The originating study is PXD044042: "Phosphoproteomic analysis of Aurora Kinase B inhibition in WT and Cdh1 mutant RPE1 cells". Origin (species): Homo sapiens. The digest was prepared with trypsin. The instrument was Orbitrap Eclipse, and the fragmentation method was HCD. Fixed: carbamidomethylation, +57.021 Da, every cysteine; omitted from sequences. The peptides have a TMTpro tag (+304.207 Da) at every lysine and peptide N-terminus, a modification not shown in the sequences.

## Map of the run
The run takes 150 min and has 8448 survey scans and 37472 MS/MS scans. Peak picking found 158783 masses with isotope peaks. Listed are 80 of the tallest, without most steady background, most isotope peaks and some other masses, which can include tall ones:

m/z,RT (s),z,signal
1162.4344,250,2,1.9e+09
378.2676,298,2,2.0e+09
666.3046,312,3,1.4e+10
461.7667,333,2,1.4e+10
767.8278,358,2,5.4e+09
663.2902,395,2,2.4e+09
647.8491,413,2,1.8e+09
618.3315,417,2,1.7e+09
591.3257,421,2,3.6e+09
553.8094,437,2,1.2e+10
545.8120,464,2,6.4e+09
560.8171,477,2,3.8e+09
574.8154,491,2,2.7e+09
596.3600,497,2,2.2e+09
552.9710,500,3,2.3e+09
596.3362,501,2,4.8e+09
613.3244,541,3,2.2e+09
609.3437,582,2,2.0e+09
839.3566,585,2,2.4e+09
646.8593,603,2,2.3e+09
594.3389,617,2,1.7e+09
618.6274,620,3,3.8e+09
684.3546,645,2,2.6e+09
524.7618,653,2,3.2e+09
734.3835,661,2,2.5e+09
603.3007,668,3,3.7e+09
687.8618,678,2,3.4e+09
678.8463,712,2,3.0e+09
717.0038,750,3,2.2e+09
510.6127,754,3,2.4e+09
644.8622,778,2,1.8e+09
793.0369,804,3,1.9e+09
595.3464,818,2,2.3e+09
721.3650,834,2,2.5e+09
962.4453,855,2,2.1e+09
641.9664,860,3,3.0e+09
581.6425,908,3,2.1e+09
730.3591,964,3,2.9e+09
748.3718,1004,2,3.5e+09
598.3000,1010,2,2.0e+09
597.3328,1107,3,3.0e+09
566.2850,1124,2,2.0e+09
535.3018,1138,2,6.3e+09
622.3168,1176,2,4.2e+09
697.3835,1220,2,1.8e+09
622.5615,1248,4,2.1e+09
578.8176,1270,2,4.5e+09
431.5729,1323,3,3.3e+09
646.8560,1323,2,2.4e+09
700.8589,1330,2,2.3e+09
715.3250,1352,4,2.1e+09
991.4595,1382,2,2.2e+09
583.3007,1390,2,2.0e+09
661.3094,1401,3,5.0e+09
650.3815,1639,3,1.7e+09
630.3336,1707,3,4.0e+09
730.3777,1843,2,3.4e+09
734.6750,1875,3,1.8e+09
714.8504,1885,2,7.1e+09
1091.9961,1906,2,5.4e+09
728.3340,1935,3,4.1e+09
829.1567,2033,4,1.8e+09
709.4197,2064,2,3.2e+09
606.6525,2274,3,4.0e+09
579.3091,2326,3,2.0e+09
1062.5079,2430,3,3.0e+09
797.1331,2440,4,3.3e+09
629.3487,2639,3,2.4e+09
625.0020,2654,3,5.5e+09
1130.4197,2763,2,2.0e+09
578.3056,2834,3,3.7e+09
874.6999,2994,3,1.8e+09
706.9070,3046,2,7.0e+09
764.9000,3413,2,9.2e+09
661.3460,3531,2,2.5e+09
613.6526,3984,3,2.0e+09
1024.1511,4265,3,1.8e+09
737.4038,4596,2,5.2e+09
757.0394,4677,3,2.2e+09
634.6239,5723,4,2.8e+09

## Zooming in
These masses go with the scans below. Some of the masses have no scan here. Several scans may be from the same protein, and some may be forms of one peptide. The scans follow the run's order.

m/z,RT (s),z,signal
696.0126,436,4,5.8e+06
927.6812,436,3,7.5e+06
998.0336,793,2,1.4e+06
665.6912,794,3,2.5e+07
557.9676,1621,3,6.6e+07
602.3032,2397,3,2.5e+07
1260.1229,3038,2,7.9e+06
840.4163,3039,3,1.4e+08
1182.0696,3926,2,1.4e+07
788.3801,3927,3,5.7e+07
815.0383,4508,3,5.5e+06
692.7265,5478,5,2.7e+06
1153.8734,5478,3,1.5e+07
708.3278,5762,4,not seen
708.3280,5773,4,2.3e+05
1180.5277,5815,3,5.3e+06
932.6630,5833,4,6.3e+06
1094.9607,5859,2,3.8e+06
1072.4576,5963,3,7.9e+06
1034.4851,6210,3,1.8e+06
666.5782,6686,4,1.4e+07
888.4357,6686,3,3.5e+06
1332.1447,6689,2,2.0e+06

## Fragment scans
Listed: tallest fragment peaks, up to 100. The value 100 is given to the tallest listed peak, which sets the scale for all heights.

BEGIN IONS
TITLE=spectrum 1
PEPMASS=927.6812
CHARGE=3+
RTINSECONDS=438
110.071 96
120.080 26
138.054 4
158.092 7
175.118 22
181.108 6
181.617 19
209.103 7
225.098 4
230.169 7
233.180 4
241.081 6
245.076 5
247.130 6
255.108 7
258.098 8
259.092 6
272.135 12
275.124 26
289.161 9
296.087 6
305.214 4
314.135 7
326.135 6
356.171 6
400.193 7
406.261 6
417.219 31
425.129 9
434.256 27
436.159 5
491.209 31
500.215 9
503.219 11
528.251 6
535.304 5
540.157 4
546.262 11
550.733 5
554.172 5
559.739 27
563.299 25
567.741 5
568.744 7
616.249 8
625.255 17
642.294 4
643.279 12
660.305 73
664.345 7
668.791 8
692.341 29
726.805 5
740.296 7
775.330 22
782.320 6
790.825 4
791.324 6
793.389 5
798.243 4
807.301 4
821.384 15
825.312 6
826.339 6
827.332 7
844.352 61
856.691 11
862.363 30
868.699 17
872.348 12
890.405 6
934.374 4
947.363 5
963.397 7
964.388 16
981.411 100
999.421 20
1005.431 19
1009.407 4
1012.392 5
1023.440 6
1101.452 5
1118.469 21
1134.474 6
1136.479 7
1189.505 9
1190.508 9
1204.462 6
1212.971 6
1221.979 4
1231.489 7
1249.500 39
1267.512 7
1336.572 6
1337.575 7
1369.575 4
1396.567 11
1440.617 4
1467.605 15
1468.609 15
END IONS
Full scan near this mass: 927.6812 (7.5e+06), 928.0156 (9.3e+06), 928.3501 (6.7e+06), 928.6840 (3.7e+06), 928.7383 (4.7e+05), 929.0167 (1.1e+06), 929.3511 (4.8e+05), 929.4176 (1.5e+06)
Annotation:
y1 +R	175.118
y2 +N	289.161
y3 +Q	417.219
y4 +E	546.262
y5 +N	660.305
y6 +D	775.330
b1 +E	434.256
b2 +E	563.299
b3 +E	692.341
b4 +E	821.384
y1-NH3	158.092
y2-NH3	272.135
y3-NH3	400.193
y4-H2O	528.251
y5-H2O	642.294
y5-NH3	643.279
y7-H3PO4	844.352
y8-H3PO4	981.411
y8-H3PO4²⁺	491.209
y9-H3PO4	1118.469
y9-H3PO4²⁺	559.739
y10-H3PO4	1189.505
y11-H3PO4	1336.572
y11-H3PO4²⁺	668.791
y13-H3PO4²⁺	790.825
b5-H3PO4	890.405
b6-H3PO4	1005.431
b7-H3PO4	1134.474
b8-H3PO4	1249.500
b9-H3PO4	1396.567
b10-H3PO4	1467.605
a1	406.261
a2	535.304
a3	664.345
a4	793.389
internal AH-CO	181.108
internal AH	209.103
internal EE-H2O	241.081
internal DE	245.076
internal HH-CO	247.130
internal EE	259.092
internal HH	275.124
internal FAH	356.171
H immonium	110.071
F immonium	120.080
whole tag	305.214
y13-H3PO4²⁺ isotope	791.324
y10-H3PO4 isotope	1190.508
y11-H3PO4 isotope	1337.575
b10-H3PO4 isotope	1468.609
Best hit: EEEES(ph)DEDFAHHS(ph)DNEQNR
Confidence: confident, 99%
Protein: WASH complex subunit 2A (WASHC2A, Q641Q2)

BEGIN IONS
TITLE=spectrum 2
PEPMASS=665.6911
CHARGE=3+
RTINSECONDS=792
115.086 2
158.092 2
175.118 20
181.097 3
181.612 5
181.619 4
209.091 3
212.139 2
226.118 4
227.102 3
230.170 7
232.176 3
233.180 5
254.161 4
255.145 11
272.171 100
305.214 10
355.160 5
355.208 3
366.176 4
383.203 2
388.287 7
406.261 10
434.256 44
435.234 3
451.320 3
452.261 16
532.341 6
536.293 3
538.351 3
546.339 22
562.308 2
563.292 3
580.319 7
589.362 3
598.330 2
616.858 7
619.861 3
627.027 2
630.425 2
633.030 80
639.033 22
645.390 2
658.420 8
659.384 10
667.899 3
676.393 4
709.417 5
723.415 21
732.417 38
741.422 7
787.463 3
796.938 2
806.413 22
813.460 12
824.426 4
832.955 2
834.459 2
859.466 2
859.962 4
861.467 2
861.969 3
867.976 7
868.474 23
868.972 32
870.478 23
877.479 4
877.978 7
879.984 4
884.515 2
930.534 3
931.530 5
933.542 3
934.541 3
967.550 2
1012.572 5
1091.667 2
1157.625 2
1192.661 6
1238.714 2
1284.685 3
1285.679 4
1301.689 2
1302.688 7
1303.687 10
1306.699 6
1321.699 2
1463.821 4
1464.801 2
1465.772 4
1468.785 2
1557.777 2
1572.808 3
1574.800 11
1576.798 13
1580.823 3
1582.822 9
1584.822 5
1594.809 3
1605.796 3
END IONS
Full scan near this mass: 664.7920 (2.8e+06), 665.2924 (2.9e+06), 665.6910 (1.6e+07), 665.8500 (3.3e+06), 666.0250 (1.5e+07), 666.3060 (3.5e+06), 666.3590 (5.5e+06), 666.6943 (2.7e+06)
Annotation:
y1 +R	175.118
y2 +P	272.171
b1 +E	434.256
b4 +PQK	1091.667
b4²⁺	546.339
b6²⁺ +PE	659.384
b7²⁺ +Q	723.415
y1-NH3	158.092
y2-H2O	254.161
y2-NH3	255.145
y3-H3PO4	355.208
y4-H3PO4	452.261
y5-H3PO4	580.319
y7-H3PO4	806.413
y8-H3PO4	1238.714
y8-H3PO4²⁺	619.861
y10-H3PO4	1463.821
y10-H3PO4²⁺	732.417
b9-H3PO4²⁺	813.460
a1	406.261
parent-H3PO4³⁺	633.030
internal PE-H2O	209.091
internal PQ	226.118
internal PE	227.102
internal PEQ	355.160
internal PQK	658.420
internal QKPE	787.463
internal PQKPE	884.515
internal PQKPEQ	1012.572
whole tag	305.214
Best hit: EPQKPEQPT(ph)PR
Confidence: confident, 99%
Protein: WASH complex subunit 2A (WASHC2A, Q641Q2) (or a close relative)

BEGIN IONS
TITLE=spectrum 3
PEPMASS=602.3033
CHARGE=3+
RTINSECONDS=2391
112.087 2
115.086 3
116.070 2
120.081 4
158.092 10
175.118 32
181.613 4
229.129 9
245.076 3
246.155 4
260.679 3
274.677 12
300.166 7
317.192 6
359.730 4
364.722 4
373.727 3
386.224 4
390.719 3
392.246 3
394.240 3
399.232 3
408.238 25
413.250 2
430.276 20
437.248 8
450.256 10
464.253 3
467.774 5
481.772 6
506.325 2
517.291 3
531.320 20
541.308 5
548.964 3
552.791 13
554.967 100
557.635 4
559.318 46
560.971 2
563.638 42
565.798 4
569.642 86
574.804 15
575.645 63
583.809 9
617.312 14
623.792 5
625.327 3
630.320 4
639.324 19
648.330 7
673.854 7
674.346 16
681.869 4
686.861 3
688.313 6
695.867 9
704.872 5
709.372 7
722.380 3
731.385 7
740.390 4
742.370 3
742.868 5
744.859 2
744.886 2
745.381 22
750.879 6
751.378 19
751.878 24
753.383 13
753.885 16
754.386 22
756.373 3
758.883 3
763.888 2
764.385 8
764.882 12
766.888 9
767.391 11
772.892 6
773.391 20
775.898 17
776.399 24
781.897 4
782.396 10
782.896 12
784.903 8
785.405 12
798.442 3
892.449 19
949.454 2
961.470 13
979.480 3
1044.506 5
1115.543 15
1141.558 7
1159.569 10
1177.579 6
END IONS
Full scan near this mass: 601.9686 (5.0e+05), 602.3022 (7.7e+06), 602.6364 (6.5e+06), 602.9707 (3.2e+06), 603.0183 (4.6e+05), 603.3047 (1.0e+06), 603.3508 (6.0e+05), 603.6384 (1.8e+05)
Annotation:
y1 +R	175.118
y2 +A	246.155
y3 +A	317.192
y4 +L	430.276
y5 +E	559.318
y6 +D	674.346
y7 +A	745.381
y8 +F	892.449
b1 +S	392.246
b2²⁺ +R	274.677
b4²⁺ +PT	373.727
b8²⁺	623.792
b9²⁺ +E	688.313
b10²⁺ +L	744.859
y1-NH3	158.092
y2-NH3	229.129
y3-NH3	300.166
y4-NH3	413.250
y5-H2O	541.308
y9-H3PO4	961.470
y11-H3PO4	1159.569
b2-NH3	531.320
b4-H2O²⁺	364.722
b5-H3PO4²⁺	408.238
b6-H3PO4²⁺	481.772
b7-H3PO4²⁺	517.291
b8-H3PO4²⁺	574.804
b9-H3PO4²⁺	639.324
b10-H3PO4²⁺	695.867
b11-H3PO4²⁺	731.385
parent-H3PO4³⁺	569.642
R-NH3 immonium	112.087
F immonium	120.081
Best hit: SRPTS(ph)FADELAAR
Confidence: tentative, 60%
Alternatives: SRPT(ph)SFADELAAR (tentative, 40%)
Protein: WASH complex subunit 2A (WASHC2A, Q641Q2) (or a close relative)

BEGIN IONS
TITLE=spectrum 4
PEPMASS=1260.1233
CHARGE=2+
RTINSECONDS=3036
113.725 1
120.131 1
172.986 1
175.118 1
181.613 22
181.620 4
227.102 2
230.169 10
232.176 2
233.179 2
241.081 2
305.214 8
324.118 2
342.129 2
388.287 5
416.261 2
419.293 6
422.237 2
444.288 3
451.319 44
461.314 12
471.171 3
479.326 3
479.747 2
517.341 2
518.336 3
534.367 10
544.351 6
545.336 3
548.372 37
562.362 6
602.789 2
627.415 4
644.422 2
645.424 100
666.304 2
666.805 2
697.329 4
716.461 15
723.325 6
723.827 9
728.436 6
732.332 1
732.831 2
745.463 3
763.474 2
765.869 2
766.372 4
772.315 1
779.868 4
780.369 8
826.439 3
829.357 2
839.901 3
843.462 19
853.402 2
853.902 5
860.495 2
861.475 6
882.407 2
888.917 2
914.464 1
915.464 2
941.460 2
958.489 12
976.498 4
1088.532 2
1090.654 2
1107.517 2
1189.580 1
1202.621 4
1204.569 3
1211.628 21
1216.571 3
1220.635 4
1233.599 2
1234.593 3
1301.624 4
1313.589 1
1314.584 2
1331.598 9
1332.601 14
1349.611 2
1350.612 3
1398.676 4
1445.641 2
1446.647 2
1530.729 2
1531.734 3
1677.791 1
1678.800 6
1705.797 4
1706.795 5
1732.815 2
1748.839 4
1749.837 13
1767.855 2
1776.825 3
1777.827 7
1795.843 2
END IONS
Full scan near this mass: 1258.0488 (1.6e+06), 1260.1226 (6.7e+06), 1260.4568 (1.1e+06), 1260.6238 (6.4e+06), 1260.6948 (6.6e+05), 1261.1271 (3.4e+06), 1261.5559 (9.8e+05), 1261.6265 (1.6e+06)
Annotation:
y1 +K	451.319
y2 +P	548.372
y3 +P	645.424
y4 +A	716.461
y7 +NLF	1090.654
b1 +R	461.314
b2 +T	562.362
b10²⁺	772.315
y3-H2O	627.415
b2-H2O	544.351
b2-NH3	545.336
b4-H3PO4	728.436
b5-H3PO4	843.462
b6-H3PO4	958.489
b8-H3PO4	1216.571
b9-H3PO4	1331.598
b9-H3PO4²⁺	666.304
b10-H3PO4	1445.641
b10-H3PO4²⁺	723.325
b11-H3PO4²⁺	779.868
b12-H3PO4	1705.797
b12-H3PO4²⁺	853.402
b13-H3PO4	1776.825
b13-H3PO4²⁺	888.917
a2	534.367
whole tag	305.214
b9-H3PO4²⁺ isotope	666.805
b10-H3PO4²⁺ isotope	723.827
b11-H3PO4²⁺ isotope	780.369
b9-H3PO4 isotope	1332.601
b10-H3PO4 isotope	1446.647
b12-H3PO4 isotope	1706.795
b13-H3PO4 isotope	1777.827
Best hit: RTPS(ph)DDEEDNLFAPPK
Confidence: confident, 98%
Protein: WASH complex subunit 2A (WASHC2A, Q641Q2) (or a close relative)

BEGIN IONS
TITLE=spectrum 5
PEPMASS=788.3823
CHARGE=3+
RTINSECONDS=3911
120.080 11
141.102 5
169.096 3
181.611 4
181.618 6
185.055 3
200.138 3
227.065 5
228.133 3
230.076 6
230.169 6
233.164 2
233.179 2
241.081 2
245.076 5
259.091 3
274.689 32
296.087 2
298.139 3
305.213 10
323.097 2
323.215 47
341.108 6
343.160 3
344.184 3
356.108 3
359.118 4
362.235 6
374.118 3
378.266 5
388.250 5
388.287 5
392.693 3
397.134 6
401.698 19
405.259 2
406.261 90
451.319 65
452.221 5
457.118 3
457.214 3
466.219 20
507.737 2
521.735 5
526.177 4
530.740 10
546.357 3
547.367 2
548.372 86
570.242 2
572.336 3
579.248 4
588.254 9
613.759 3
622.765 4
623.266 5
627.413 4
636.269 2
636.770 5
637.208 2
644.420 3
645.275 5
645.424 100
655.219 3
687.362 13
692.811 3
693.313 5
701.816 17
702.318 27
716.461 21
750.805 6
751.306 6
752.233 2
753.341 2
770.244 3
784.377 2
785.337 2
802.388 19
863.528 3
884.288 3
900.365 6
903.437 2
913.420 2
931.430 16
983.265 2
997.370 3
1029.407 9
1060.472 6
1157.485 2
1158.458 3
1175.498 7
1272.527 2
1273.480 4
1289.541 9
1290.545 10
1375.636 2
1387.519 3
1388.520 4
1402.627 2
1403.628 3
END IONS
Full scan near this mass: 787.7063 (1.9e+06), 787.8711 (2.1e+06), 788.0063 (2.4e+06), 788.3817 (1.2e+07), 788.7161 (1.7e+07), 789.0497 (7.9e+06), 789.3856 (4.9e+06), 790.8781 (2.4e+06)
Compared with scan 4, the neutral mass is about 156.11 Da lighter. The peaks in common include that scan's y1, y2, y3 and y4. Shifted by that mass: scan 4's b2 to 406.261 (b1 here).
Annotation:
y1 +K	451.319
y2 +P	548.372
y2²⁺	274.689
y3 +P	645.424
y3²⁺	323.215
y4 +A	716.461
y5 +F	863.528
b1 +T	406.261
b4 +PS(ph)D	785.337
b5 +D	900.365
b6 +E	1029.407
b7 +E	1158.458
b8 +D	1273.480
b9 +N	1387.519
y3-H2O	627.413
b3-H3PO4	572.336
b4-H3PO4	687.362
b5-H3PO4	802.388
b6-H3PO4	931.430
b7-H3PO4	1060.472
b8-H3PO4	1175.498
b9-H3PO4	1289.541
b10-H3PO4	1402.627
a1	378.266
internal AP-CO	141.102
internal AP	169.096
internal NL-CO	200.138
internal DE-H2O	227.065
internal NL	228.133
internal DN	230.076
internal EE-H2O	241.081
internal DE	245.076
internal EE	259.091
internal EDN-H2O	341.108
internal DNL	343.160
internal DEE-H2O	356.108
internal EDN	359.118
internal DEE	374.118
F immonium	120.080
whole tag	305.213
b9-H3PO4 isotope	1290.545
b9 isotope	1388.520
b10-H3PO4 isotope	1403.628
Best hit: TPS(ph)DDEEDNLFAPPK
Confidence: fairly confident, 85%
Alternatives: T(ph)PSDDEEDNLFAPPK (doubtful, 10%)
Protein: WASH complex subunit 2A (WASHC2A, Q641Q2) (or a close relative)

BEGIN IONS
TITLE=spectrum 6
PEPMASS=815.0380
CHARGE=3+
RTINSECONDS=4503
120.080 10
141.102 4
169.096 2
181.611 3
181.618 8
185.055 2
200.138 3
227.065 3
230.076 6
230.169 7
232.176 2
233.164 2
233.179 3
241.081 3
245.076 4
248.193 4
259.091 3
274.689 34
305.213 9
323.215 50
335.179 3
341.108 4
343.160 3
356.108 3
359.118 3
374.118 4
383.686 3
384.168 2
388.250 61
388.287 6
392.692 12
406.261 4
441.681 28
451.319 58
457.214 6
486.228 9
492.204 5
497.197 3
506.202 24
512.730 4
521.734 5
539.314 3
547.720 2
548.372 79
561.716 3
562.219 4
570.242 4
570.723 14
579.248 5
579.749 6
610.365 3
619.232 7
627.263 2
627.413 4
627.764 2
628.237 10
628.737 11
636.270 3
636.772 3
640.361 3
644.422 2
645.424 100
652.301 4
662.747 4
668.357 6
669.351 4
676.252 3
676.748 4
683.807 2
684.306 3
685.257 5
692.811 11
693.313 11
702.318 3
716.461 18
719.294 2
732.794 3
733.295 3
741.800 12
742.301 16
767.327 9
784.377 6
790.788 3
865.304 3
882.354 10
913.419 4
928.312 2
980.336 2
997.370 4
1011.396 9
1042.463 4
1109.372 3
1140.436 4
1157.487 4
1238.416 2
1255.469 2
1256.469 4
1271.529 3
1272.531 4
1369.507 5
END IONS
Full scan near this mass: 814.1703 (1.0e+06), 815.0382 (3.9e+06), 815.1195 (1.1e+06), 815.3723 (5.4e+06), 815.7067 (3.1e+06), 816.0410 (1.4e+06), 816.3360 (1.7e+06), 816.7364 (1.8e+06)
Relative to scan 5, this peptide measures about 79.97 Da heavier. Recurring here: that scan's y1, y2, y2²⁺, y3, y3²⁺ and y4. Moved by the same mass: scan 5's b1 to 486.228, b4 to 865.304, b5 to 980.336, b6 to 1109.372, b7 to 1238.416.
Annotation:
y1 +K	451.319
y2 +P	548.372
y2²⁺	274.689
y3 +P	645.424
y3²⁺	323.215
y4 +A	716.461
b1 +T(ph)	486.228
b4 +PS(ph)D	865.304
b5 +D	980.336
b6 +E	1109.372
b7 +E	1238.416
y3-H2O	627.413
b3-H3PO4	652.301
b4-H3PO4	767.327
b5-H3PO4	882.354
b6-H3PO4	1011.396
b7-H3PO4	1140.436
b8-H3PO4	1255.469
b9-H3PO4	1369.507
internal AP-CO	141.102
internal AP	169.096
internal DE-H2O	227.065
internal DN	230.076
internal EE-H2O	241.081
internal DE	245.076
internal EE	259.091
internal EDN-H2O	341.108
internal DNL	343.160
internal DEE-H2O	356.108
internal EDN	359.118
internal DEE	374.118
F immonium	120.080
whole tag	305.213
Best hit: T(ph)PS(ph)DDEEDNLFAPPK
Confidence: confident, 99%
Protein: WASH complex subunit 2A (WASHC2A, Q641Q2) (or a close relative)

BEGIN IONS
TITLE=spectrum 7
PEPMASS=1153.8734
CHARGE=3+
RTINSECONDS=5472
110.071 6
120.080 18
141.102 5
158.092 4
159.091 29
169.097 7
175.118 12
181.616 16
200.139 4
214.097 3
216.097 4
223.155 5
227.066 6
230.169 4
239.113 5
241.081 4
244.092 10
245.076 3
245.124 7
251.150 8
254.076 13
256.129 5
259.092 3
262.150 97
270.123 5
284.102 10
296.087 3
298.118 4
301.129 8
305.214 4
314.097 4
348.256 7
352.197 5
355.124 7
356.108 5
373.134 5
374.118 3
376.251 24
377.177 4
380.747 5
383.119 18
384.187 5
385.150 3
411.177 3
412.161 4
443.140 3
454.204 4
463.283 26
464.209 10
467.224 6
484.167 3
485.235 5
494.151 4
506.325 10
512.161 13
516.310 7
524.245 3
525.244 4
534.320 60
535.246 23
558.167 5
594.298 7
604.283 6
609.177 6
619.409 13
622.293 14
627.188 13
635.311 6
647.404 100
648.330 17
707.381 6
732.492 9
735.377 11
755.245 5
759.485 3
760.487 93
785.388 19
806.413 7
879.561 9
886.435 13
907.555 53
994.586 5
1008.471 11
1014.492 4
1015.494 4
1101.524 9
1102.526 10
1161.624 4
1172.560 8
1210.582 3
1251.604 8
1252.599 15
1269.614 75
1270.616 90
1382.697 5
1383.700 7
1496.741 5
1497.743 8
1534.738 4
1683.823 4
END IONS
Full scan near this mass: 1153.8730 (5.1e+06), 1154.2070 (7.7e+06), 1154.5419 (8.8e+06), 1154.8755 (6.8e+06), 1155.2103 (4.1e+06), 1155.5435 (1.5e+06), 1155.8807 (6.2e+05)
Annotation:
y1 +R	175.118
y2 +S	262.150
y3 +D	377.177
y4 +S	464.209
y5 +A	535.246
y6 +L	648.330
y7 +H	785.388
y8 +T	886.435
y9 +Q	1014.492
y10 +S	1101.524
y11 +A	1172.560
y12 +P	1269.614
y12²⁺	635.311
y13 +I	1382.697
y14 +N	1496.741
b1 +A	376.251
b2 +S	463.283
b3 +A	534.320
b4 +L	647.404
b5 +L	760.487
b6 +F	907.555
b7 +S	994.586
y1-NH3	158.092
y2-NH3	245.124
y12-H2O	1251.604
y12-NH3	1252.599
b3-H2O	516.310
a1	348.256
a3	506.325
a4	619.409
a5	732.492
a6	879.561
internal PA-CO	141.102
internal PA	169.097
internal SQ	216.097
internal HL-CO	223.155
internal DE-H2O	227.066
internal TH	239.113
internal EE-H2O	241.081
internal DQ	244.092
internal DE	245.076
internal HL	251.150
internal PAS	256.129
internal EE	259.092
internal WN	301.129
internal THL	352.197
internal EDQ-H2O	355.124
internal DEE-H2O	356.108
internal EDQ	373.134
internal DEE	374.118
internal PASQ	384.187
internal SQTH	454.204
internal PASQT	485.235
internal PASQTH	622.293
H immonium	110.071
F immonium	120.080
W immonium	159.091
whole tag	305.214
y9 isotope	1015.494
y10 isotope	1102.526
y12 isotope	1270.616
y13 isotope	1383.700
y14 isotope	1497.743
Best hit: ASALLFSS(ph)DEEDQWNIPASQTHLASDSR
Confidence: fairly confident, 95%
Protein: WASH complex subunit 2A (WASHC2A, Q641Q2) (or a close relative)

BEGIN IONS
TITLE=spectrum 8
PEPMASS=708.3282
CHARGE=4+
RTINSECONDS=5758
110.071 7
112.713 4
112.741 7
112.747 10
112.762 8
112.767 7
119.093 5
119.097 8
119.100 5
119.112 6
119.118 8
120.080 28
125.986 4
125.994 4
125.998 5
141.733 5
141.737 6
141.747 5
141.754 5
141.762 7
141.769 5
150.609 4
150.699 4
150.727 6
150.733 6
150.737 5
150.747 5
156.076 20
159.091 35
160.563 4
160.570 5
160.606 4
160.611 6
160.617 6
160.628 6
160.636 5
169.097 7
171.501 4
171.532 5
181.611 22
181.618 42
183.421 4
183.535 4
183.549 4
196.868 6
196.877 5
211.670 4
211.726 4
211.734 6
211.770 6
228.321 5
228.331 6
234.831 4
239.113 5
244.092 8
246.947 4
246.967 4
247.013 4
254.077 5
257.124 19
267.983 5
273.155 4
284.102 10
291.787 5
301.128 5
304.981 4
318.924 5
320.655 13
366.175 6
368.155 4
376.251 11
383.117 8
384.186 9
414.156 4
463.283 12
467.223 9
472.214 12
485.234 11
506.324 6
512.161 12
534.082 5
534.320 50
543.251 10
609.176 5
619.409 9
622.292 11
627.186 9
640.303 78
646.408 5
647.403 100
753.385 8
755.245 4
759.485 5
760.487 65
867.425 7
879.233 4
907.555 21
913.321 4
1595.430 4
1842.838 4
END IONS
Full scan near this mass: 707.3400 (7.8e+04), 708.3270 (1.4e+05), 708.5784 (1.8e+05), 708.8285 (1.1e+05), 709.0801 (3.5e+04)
Relative to scan 7, the neutral mass is about 629.31 Da lighter. Recurring here: that scan's b1, b2, b3, b4, b5 and b6. Shifted by that mass: scan 7's y7 to 156.076 (y1 here), y8 to 257.124 (y2 here), y10 to 472.214 (y4 here), y11 to 543.251 (y5 here), y12 to 640.303 (y6 here).
Annotation:
y1 +H	156.076
y2 +T	257.124
y4 +SQ	472.214
y5 +A	543.251
y6 +P	640.303
y6²⁺	320.655
y7 +I	753.385
y8 +N	867.425
b1 +A	376.251
b2 +S	463.283
b3 +A	534.320
b4 +L	647.403
b5 +L	760.487
b6 +F	907.555
y2-H2O	239.113
y3-NH3	368.155
y6-H2O	622.292
a3	506.324
a4	619.409
internal PA	169.097
internal DQ	244.092
internal WN	301.128
internal PASQ	384.186
internal PASQT	485.234
H immonium	110.071
F immonium	120.080
W immonium	159.091
Best hit: ASALLFSS(ph)DEEDQWNIPASQTH
Confidence: tentative, 50%
Alternatives: ASALLFS(ph)SDEEDQWNIPASQTH (tentative, 45%)
Protein: WASH complex subunit 2A (WASHC2A, Q641Q2) (or a close relative)

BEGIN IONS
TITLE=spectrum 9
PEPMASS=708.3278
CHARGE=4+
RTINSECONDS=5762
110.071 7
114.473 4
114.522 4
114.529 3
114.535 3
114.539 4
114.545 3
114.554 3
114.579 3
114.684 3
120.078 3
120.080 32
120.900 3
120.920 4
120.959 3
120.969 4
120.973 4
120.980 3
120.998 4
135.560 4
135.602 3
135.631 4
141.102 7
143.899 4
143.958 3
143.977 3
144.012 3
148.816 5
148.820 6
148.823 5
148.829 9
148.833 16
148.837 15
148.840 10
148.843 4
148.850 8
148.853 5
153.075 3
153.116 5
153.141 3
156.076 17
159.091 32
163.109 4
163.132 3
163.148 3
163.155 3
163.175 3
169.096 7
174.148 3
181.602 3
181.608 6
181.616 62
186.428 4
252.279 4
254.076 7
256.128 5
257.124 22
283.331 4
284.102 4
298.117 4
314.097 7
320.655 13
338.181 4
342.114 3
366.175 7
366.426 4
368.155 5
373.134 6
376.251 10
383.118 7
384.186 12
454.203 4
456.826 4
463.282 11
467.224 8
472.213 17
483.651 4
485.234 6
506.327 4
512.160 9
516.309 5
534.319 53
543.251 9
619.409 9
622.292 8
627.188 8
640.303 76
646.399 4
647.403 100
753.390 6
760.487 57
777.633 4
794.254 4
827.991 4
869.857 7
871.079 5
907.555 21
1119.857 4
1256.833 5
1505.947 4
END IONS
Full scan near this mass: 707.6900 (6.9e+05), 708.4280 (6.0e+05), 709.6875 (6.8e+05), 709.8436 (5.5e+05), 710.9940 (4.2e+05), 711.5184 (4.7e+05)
Against scan 7, the neutral mass is about 629.32 Da lighter. Shared peaks include that scan's b1, b2, b3, b4, b5 and b6. Moved by the same mass: scan 7's y7 to 156.076 (y1 here), y8 to 257.124 (y2 here), y10 to 472.213 (y4 here), y11 to 543.251 (y5 here), y12 to 640.303 (y6 here).
Annotation:
y1 +H	156.076
y2 +T	257.124
y4 +SQ	472.213
y5 +A	543.251
y6 +P	640.303
y6²⁺	320.655
y7 +I	753.390
b1 +A	376.251
b2 +S	463.282
b3 +A	534.319
b4 +L	647.403
b5 +L	760.487
b6 +F	907.555
y3-NH3	368.155
y4-H2O	454.203
y6-H2O	622.292
b3-H2O	516.309
a3	506.327
a4	619.409
internal PA-CO	141.102
internal PA	169.096
internal PAS	256.128
internal EDQ	373.134
internal PASQ	384.186
internal PASQT	485.234
H immonium	110.071
F immonium	120.080
W immonium	159.091
Best hit: ASALLFSS(ph)DEEDQWNIPASQTH
Confidence: tentative, 60%
Alternatives: ASALLFS(ph)SDEEDQWNIPASQTH (tentative, 40%)
Protein: WASH complex subunit 2A (WASHC2A, Q641Q2) (or a close relative)

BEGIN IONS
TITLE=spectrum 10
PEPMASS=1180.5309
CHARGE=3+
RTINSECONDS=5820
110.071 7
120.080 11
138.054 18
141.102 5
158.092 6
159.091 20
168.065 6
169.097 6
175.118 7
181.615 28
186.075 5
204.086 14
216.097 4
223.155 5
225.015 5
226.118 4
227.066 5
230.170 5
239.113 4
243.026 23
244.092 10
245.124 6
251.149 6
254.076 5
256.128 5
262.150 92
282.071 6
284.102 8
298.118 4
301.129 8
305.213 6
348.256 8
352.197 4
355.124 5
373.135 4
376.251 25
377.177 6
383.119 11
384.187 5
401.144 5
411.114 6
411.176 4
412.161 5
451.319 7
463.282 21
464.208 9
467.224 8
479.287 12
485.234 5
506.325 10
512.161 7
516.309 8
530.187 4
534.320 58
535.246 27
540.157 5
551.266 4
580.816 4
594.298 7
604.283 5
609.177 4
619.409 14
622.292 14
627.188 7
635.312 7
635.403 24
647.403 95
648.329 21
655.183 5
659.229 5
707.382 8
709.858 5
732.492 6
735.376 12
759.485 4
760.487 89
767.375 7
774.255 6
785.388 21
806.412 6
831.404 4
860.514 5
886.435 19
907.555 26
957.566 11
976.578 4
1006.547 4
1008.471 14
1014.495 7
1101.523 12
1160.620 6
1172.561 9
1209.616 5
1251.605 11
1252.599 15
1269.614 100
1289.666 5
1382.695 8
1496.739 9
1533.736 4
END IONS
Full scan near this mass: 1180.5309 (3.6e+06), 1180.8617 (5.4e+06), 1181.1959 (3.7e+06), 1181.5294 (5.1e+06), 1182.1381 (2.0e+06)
Against scan 7, this peptide measures about 79.97 Da heavier. Shared peaks include that scan's y8, y9, y10, y11, y12, y12²⁺, y13 and y14.
Annotation:
y1 +R	175.118
y2 +S	262.150
y3 +D	377.177
y4 +S	464.208
y5 +A	535.246
y6 +L	648.329
y7 +H	785.388
y8 +T	886.435
y9 +Q	1014.495
y10 +S	1101.523
y10²⁺	551.266
y11 +A	1172.561
y12 +P	1269.614
y12²⁺	635.312
y13 +I	1382.695
y14 +N	1496.739
b1 +A	376.251
b2 +S	463.282
b3 +A	534.320
b4 +L	647.403
b5 +L	760.487
b6 +F	907.555
y1-NH3	158.092
y2-NH3	245.124
y7-H2O	767.375
y12-H2O	1251.605
y12-NH3	1252.599
b3-H2O	516.309
b7-H3PO4	976.578
a1	348.256
a3	506.325
a4	619.409
a5	732.492
internal PA-CO	141.102
internal PA	169.097
internal SQ	216.097
internal HL-CO	223.155
internal TH	239.113
internal DQ	244.092
internal HL	251.149
internal PAS	256.128
internal WN	301.129
internal THL	352.197
internal EDQ-H2O	355.124
internal EDQ	373.135
internal PASQ	384.187
internal PASQT	485.234
internal PASQTH	622.292
H immonium	110.071
F immonium	120.080
W immonium	159.091
whole tag	305.213
Best hit: ASALLFS(ph)S(ph)DEEDQWNIPASQTHLASDSR
Confidence: confident, 99%
Protein: WASH complex subunit 2A (WASHC2A, Q641Q2) (or a close relative)

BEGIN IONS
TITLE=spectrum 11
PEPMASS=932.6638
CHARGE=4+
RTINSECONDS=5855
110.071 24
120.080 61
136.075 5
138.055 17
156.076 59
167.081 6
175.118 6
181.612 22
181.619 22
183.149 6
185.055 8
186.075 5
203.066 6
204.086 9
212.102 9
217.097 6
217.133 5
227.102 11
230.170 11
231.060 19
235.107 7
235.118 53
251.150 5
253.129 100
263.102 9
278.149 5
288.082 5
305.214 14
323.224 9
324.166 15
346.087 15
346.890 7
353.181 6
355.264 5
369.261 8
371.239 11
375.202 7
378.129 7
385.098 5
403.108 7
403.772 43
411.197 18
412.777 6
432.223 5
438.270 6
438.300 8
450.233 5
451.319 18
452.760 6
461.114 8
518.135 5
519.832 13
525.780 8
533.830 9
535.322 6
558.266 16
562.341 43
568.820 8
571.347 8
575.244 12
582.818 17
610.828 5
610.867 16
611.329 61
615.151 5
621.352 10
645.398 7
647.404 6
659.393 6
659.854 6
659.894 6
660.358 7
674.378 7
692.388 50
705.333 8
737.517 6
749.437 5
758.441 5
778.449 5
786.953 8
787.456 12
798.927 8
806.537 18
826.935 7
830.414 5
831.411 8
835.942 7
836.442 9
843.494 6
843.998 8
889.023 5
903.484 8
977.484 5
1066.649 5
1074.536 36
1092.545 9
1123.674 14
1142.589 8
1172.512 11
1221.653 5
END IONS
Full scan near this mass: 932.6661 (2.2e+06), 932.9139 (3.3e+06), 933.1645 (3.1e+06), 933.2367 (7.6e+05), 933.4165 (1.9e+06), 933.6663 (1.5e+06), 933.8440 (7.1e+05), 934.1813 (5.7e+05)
Annotation:
y1 +H	156.076
y2 +P	253.129
y3 +A	324.166
y4 +S	411.197
y5 +F	558.266
y6 +F	705.333
b1 +K	737.517
b1²⁺	369.261
b2²⁺ +S(ph)	452.760
b4²⁺ +PY	582.818
b5 +G	1221.653
b5²⁺	611.329
b6²⁺ +P	659.854
b10²⁺	835.942
y2-H2O	235.118
b2-H3PO4	806.537
b2-H3PO4²⁺	403.772
b4-H3PO4	1066.649
b4-H3PO4²⁺	533.830
b5-H3PO4	1123.674
b5-H3PO4²⁺	562.341
b6-H3PO4²⁺	610.867
b7-H3PO4²⁺	659.393
b9-H3PO4²⁺	758.441
b10-H3PO4²⁺	786.953
b10-H2O²⁺	826.935
b11-H3PO4²⁺	843.494
internal DD-CO	203.066
internal FS-H2O	217.097
internal DD	231.060
internal FS	235.107
internal FD	263.102
internal DDG	288.082
internal DDD	346.087
internal PPTG	353.181
internal FDD	378.129
internal DDDG	403.108
internal PPPTG	450.233
internal DDDD	461.114
H immonium	110.071
F immonium	120.080
Y immonium	136.075
whole tag	305.214
b7-H3PO4²⁺ isotope	659.894
b6²⁺ isotope	660.358
b10-H3PO4²⁺ isotope	787.456
b10²⁺ isotope	836.442
b11-H3PO4²⁺ isotope	843.998
Best hit: KS(ph)PYGPPPTGLFDDDDGDDDDDFFSAPH
Confidence: confident, 99%
Protein: WASH complex subunit 2A (WASHC2A, Q641Q2) (or a close relative)

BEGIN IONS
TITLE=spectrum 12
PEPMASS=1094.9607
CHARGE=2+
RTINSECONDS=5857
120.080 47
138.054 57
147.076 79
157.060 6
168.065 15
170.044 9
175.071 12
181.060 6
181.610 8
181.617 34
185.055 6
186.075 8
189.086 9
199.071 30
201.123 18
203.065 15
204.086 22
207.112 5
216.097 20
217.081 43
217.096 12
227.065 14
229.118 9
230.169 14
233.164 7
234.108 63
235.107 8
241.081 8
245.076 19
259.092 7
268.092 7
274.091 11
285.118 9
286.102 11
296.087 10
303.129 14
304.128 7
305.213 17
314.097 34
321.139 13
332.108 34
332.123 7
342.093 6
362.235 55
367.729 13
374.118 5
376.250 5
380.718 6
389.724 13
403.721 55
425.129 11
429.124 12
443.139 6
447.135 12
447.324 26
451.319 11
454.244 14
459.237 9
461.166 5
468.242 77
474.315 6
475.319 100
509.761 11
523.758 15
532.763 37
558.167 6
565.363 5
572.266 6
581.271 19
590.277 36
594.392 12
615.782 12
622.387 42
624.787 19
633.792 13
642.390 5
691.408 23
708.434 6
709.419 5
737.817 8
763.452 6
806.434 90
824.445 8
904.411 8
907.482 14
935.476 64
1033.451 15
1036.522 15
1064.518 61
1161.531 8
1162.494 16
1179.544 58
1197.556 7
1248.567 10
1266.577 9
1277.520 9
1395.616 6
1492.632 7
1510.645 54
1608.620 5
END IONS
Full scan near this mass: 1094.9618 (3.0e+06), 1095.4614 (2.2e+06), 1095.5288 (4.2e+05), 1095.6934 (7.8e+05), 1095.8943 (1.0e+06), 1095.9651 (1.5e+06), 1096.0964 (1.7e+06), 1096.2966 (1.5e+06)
Annotation:
y1 +Q	147.076
y2 +S	234.108
y3 +S	321.139
b1 +G	362.235
b2 +L	475.319
b3 +F	622.387
b5 +S(ph)D	904.411
b6 +E	1033.451
b7 +E	1162.494
b8 +D	1277.520
b11 +SED	1608.620
y2-H2O	216.097
y2-NH3	217.081
y3-H2O	303.129
b4-H3PO4	691.408
b5-H3PO4	806.434
b6-H3PO4	935.476
b7-H3PO4	1064.518
b8-H3PO4	1179.544
b9-H3PO4	1266.577
b10-H3PO4	1395.616
b11-H3PO4	1510.645
a2	447.324
a3	594.392
internal SS-H2O	157.060
internal SS	175.071
internal DS-H2O	185.055
internal DL-CO	201.123
internal DS	203.065
internal FS-CO	207.112
internal FS-H2O	217.096
internal DE-H2O	227.065
internal DL	229.118
internal FS	235.107
internal EE-H2O	241.081
internal DE	245.076
internal EE	259.092
internal EDS-H2O	314.097
internal EDS	332.108
internal DEE	374.118
internal DSED	447.135
F immonium	120.080
whole tag	305.213
Best hit: GLFS(ph)DEEDSEDLFSSQ
Confidence: confident, 99%
Protein: WASH complex subunit 2A (WASHC2A, Q641Q2) (or a close relative)

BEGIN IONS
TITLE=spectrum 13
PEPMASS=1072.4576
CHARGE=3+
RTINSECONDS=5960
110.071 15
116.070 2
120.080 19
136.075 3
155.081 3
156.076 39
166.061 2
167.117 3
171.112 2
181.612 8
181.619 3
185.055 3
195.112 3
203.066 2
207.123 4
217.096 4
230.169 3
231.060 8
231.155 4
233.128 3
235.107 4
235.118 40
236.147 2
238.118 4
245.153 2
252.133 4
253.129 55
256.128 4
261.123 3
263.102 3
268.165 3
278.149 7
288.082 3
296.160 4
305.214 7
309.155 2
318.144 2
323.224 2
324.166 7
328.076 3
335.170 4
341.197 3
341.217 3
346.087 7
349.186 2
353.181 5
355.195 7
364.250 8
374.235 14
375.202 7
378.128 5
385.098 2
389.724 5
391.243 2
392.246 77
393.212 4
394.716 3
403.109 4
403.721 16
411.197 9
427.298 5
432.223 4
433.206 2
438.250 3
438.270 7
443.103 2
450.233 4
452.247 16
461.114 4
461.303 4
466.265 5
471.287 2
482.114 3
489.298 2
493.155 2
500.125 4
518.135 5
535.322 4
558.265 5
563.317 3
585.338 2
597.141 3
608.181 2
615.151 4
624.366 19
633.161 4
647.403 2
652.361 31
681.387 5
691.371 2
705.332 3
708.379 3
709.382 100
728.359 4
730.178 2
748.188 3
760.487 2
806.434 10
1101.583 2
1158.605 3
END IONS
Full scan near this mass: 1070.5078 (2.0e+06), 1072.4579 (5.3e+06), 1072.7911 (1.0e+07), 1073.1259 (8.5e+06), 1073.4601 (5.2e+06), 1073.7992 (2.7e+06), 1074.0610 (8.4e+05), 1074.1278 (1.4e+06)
Against scan 11, this peptide measures about 512.28 Da lighter. The peaks in common include that scan's y1, y2, y3, y4, y5 and y6. Moved by the same mass: that scan's b5 to 709.382 (b4 here).
Annotation:
y1 +H	156.076
y2 +P	253.129
y3 +A	324.166
y4 +S	411.197
y5 +F	558.265
y6 +F	705.332
b1 +S	392.246
b2 +P	489.298
b3 +Y	652.361
b4 +G	709.382
b5 +P	806.434
b8 +PPT	1101.583
b9 +G	1158.605
y2-H2O	235.118
b2-H2O	471.287
b4-H2O	691.371
a1	364.250
a2	461.303
a3	624.366
a4	681.387
internal GP	155.081
internal PP-CO	167.117
internal GL	171.112
internal PP	195.112
internal DD-CO	203.066
internal FS-H2O	217.096
internal DD	231.060
internal PY-CO	233.128
internal FS	235.107
internal PTG-H2O	238.118
internal GPP	252.133
internal PTG	256.128
internal PY	261.123
internal FD	263.102
internal PPT-H2O	278.149
internal DDG	288.082
internal PPT	296.160
internal PYG	318.144
internal DDD	346.087
internal GPPP	349.186
internal PPTG	353.181
internal FDD	378.128
internal PPPT	393.212
internal DDDG	403.109
internal GLFD	433.206
internal PPPTG	450.233
internal DDDD	461.114
internal PPTGL	466.265
internal FDDD	493.155
internal PPPTGL	563.317
H immonium	110.071
F immonium	120.080
Y immonium	136.075
whole tag	305.214
Best hit: SPYGPPPTGLFDDDDGDDDDDFFSAPH
Confidence: confident, 99%
Protein: WASH complex subunit 2A (WASHC2A, Q641Q2) (or a close relative)

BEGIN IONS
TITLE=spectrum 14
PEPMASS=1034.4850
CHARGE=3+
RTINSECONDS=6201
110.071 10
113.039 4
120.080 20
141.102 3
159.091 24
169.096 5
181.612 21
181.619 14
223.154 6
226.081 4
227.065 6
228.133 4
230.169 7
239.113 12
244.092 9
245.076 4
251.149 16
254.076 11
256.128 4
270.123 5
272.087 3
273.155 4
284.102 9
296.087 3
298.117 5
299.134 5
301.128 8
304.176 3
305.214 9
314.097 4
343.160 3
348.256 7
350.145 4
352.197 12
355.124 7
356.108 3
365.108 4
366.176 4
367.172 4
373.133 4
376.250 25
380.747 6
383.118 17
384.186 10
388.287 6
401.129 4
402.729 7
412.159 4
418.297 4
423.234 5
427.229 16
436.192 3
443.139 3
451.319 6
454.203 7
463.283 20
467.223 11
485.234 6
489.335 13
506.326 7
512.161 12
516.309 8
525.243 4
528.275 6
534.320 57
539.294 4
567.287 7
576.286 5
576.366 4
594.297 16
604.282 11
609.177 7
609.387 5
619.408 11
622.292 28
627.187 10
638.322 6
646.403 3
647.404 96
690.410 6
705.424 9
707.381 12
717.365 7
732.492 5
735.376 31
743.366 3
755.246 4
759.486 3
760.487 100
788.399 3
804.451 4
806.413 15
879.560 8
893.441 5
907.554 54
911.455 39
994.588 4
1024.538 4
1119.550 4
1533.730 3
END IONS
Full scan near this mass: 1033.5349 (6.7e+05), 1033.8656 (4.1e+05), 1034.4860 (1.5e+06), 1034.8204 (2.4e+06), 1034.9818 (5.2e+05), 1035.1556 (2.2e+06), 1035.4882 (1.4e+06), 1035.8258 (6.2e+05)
Relative to scan 7, this peptide measures about 358.17 Da lighter. Recurring here: scan 7's b1, b2, b3, b4, b5, b6 and b7. Moved by the same mass: that scan's y7 to 427.229 (y4 here), y8 to 528.275 (y5 here), y10 to 743.366 (y7 here), y12 to 911.455 (y9 here), y13 to 1024.538 (y10 here).
Annotation:
y4	427.229
y5 +T	528.275
y7 +SQ	743.366
y9 +PA	911.455
y10 +I	1024.538
b1 +A	376.250
b2 +S	463.283
b3 +A	534.320
b4 +L	647.404
b5 +L	760.487
b6 +F	907.554
b7 +S	994.588
y6-H2O	638.322
y9-H2O	893.441
b3-H2O	516.309
a1	348.256
a3	506.326
a4	619.408
a5	732.492
a6	879.560
internal PA-CO	141.102
internal PA	169.096
internal HL-CO	223.154
internal DE-H2O	227.065
internal NI	228.133
internal TH	239.113
internal DQ	244.092
internal DE	245.076
internal HL	251.149
internal PAS	256.128
internal WN	301.128
internal THL	352.197
internal EDQ-H2O	355.124
internal QTH	367.172
internal EDQ	373.133
internal PASQ	384.186
internal THLA	423.234
internal SQTH	454.203
internal PASQT	485.234
internal PASQTH	622.292
H immonium	110.071
F immonium	120.080
W immonium	159.091
whole tag	305.214
Best hit: ASALLFSS(ph)DEEDQWNIPASQTHLAS
Confidence: fairly confident, 95%
Protein: WASH complex subunit 2A (WASHC2A, Q641Q2) (or a close relative)

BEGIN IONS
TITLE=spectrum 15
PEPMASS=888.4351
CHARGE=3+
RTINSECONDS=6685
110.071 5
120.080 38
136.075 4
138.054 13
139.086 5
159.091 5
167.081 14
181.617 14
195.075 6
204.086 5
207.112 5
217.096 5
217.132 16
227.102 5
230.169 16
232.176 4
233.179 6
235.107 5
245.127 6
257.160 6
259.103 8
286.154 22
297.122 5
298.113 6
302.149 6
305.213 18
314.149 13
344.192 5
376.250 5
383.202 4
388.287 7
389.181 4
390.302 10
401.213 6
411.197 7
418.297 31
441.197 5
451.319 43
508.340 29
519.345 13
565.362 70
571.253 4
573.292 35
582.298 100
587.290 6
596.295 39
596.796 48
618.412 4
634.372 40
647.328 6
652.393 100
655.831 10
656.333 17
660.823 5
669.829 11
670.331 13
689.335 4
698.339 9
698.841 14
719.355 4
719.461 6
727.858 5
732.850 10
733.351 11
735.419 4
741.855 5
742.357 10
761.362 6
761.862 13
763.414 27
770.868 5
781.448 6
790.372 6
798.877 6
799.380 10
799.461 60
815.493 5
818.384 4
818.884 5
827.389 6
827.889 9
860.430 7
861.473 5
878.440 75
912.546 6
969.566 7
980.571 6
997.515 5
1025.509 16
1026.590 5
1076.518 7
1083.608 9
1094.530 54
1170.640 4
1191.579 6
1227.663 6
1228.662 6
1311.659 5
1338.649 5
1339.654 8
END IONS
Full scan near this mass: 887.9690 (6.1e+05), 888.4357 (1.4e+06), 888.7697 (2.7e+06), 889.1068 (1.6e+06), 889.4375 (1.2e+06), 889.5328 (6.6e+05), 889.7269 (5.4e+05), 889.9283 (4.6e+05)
Annotation:
y1 +K	451.319
y2 +G	508.340
y3 +G	565.362
y4 +S	652.393
y5 +F	799.461
y6 +L	912.546
y7 +G	969.566
y8 +G	1026.590
y9 +G	1083.608
y10 +S	1170.640
y11 +G	1227.663
b1 +L	418.297
b2 +T	519.345
b3 +D	634.372
b4 +E	763.414
b5 +D	878.440
b6 +F	1025.509
y5-H2O	781.448
b5-H2O	860.430
b7-H3PO4	1094.530
b8-H3PO4	1191.579
b9-H3PO4	1338.649
a1	390.302
a4	735.419
a6	997.515
internal FS-CO	207.112
internal FS-H2O	217.096
internal PF-CO	217.132
internal FS	235.107
internal PF	245.127
internal GSGG	259.103
internal PFG	302.149
internal PFGS	389.181
F immonium	120.080
whole tag	305.213
y11 isotope	1228.662
b9-H3PO4 isotope	1339.654
Best hit: LTDEDFS(ph)PFGSGGGLFSGGK
Confidence: confident, 99%
Protein: WASH complex subunit 2A (WASHC2A, Q641Q2) (or a close relative)

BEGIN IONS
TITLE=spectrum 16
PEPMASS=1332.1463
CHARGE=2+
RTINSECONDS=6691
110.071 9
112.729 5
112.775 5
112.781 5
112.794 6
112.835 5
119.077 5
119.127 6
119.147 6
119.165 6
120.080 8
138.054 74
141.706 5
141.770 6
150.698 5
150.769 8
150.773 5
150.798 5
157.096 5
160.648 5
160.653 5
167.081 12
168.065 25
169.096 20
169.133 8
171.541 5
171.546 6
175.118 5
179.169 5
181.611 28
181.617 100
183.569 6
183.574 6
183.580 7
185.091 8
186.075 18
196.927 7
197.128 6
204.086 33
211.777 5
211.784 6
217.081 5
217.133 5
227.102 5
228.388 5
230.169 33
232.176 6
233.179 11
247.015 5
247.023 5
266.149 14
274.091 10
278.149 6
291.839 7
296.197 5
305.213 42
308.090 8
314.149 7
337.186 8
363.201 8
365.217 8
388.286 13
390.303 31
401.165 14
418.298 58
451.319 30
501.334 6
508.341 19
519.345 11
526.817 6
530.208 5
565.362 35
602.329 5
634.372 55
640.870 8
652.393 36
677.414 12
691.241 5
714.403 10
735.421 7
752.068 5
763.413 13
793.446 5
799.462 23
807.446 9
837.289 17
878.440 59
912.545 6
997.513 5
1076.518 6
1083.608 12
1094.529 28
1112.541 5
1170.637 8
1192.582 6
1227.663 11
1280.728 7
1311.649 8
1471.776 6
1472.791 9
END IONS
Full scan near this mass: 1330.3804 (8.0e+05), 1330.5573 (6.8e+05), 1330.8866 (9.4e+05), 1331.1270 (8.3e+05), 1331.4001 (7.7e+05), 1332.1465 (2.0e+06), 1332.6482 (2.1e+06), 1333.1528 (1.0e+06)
The same neutral mass as scan 15, in a different charge state and at about the same time. Recurring here: that scan's y2, y3, y4, y5, y6, y9, y10 and y11.
Annotation:
y1 +K	451.319
y2 +G	508.341
y3 +G	565.362
y4 +S	652.393
y5 +F	799.462
y6 +L	912.545
y9 +GGG	1083.608
y10 +S	1170.637
y11 +G	1227.663
y13 +PF	1471.776
b1 +L	418.298
b2 +T	519.345
b3 +D	634.372
b4 +E	763.413
b5 +D	878.440
b2-H2O	501.334
b7-H3PO4	1094.529
a1	390.303
a4	735.421
F immonium	120.080
whole tag	305.213
y13 isotope	1472.791
Best hit: LTDEDFS(ph)PFGSGGGLFSGGK
Confidence: confident, 99%
Protein: WASH complex subunit 2A (WASHC2A, Q641Q2) (or a close relative)

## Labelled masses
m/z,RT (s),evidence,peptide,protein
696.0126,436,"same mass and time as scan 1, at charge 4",EEEES(ph)DEDFAHHS(ph)DNEQNR,WASHC2A
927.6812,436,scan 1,EEEES(ph)DEDFAHHS(ph)DNEQNR,WASHC2A
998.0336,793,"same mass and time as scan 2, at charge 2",EPQKPEQPT(ph)PR,WASHC2A (or a close relative)
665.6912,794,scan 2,EPQKPEQPT(ph)PR,WASHC2A (or a close relative)
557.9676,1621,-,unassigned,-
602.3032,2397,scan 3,SRPTS(ph)FADELAAR (site uncertain),WASHC2A (or a close relative)
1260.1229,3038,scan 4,RTPS(ph)DDEEDNLFAPPK,WASHC2A (or a close relative)
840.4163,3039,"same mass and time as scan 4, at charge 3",RTPS(ph)DDEEDNLFAPPK,WASHC2A (or a close relative)
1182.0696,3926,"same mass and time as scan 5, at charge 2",TPS(ph)DDEEDNLFAPPK (site uncertain),WASHC2A (or a close relative)
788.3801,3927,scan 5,TPS(ph)DDEEDNLFAPPK (site uncertain),WASHC2A (or a close relative)
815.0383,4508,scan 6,T(ph)PS(ph)DDEEDNLFAPPK,WASHC2A (or a close relative)
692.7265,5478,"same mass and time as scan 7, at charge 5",ASALLFSS(ph)DEEDQWNIPASQTHLASDSR,WASHC2A (or a close relative)
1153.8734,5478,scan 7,ASALLFSS(ph)DEEDQWNIPASQTHLASDSR,WASHC2A (or a close relative)
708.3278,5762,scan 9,ASALLFSS(ph)DEEDQWNIPASQTH (site uncertain),WASHC2A (or a close relative)
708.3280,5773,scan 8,ASALLFSS(ph)DEEDQWNIPASQTH (site uncertain),WASHC2A (or a close relative)
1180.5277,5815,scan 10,ASALLFS(ph)S(ph)DEEDQWNIPASQTHLASDSR,WASHC2A (or a close relative)
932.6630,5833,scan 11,KS(ph)PYGPPPTGLFDDDDGDDDDDFFSAPH,WASHC2A (or a close relative)
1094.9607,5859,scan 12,GLFS(ph)DEEDSEDLFSSQ,WASHC2A (or a close relative)
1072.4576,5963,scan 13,SPYGPPPTGLFDDDDGDDDDDFFSAPH,WASHC2A (or a close relative)
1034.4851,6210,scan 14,ASALLFSS(ph)DEEDQWNIPASQTHLAS,WASHC2A (or a close relative)
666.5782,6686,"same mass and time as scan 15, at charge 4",LTDEDFS(ph)PFGSGGGLFSGGK,WASHC2A (or a close relative)
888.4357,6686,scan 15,LTDEDFS(ph)PFGSGGGLFSGGK,WASHC2A (or a close relative)
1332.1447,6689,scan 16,LTDEDFS(ph)PFGSGGGLFSGGK,WASHC2A (or a close relative)

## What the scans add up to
- Scans 1, 2, 3, 4, 5, 6, 7, 8, 9, 10, 11, 12, 13, 14, 15 and 16: 12 peptides of WASH complex subunit 2A (WASHC2A, Q641Q2). These scans cover residues 226-244, 284-296, 330-365, 429-467, 536-551 and 613-640 of its 1341 residues. 11 of the peptides could also come from a close relative.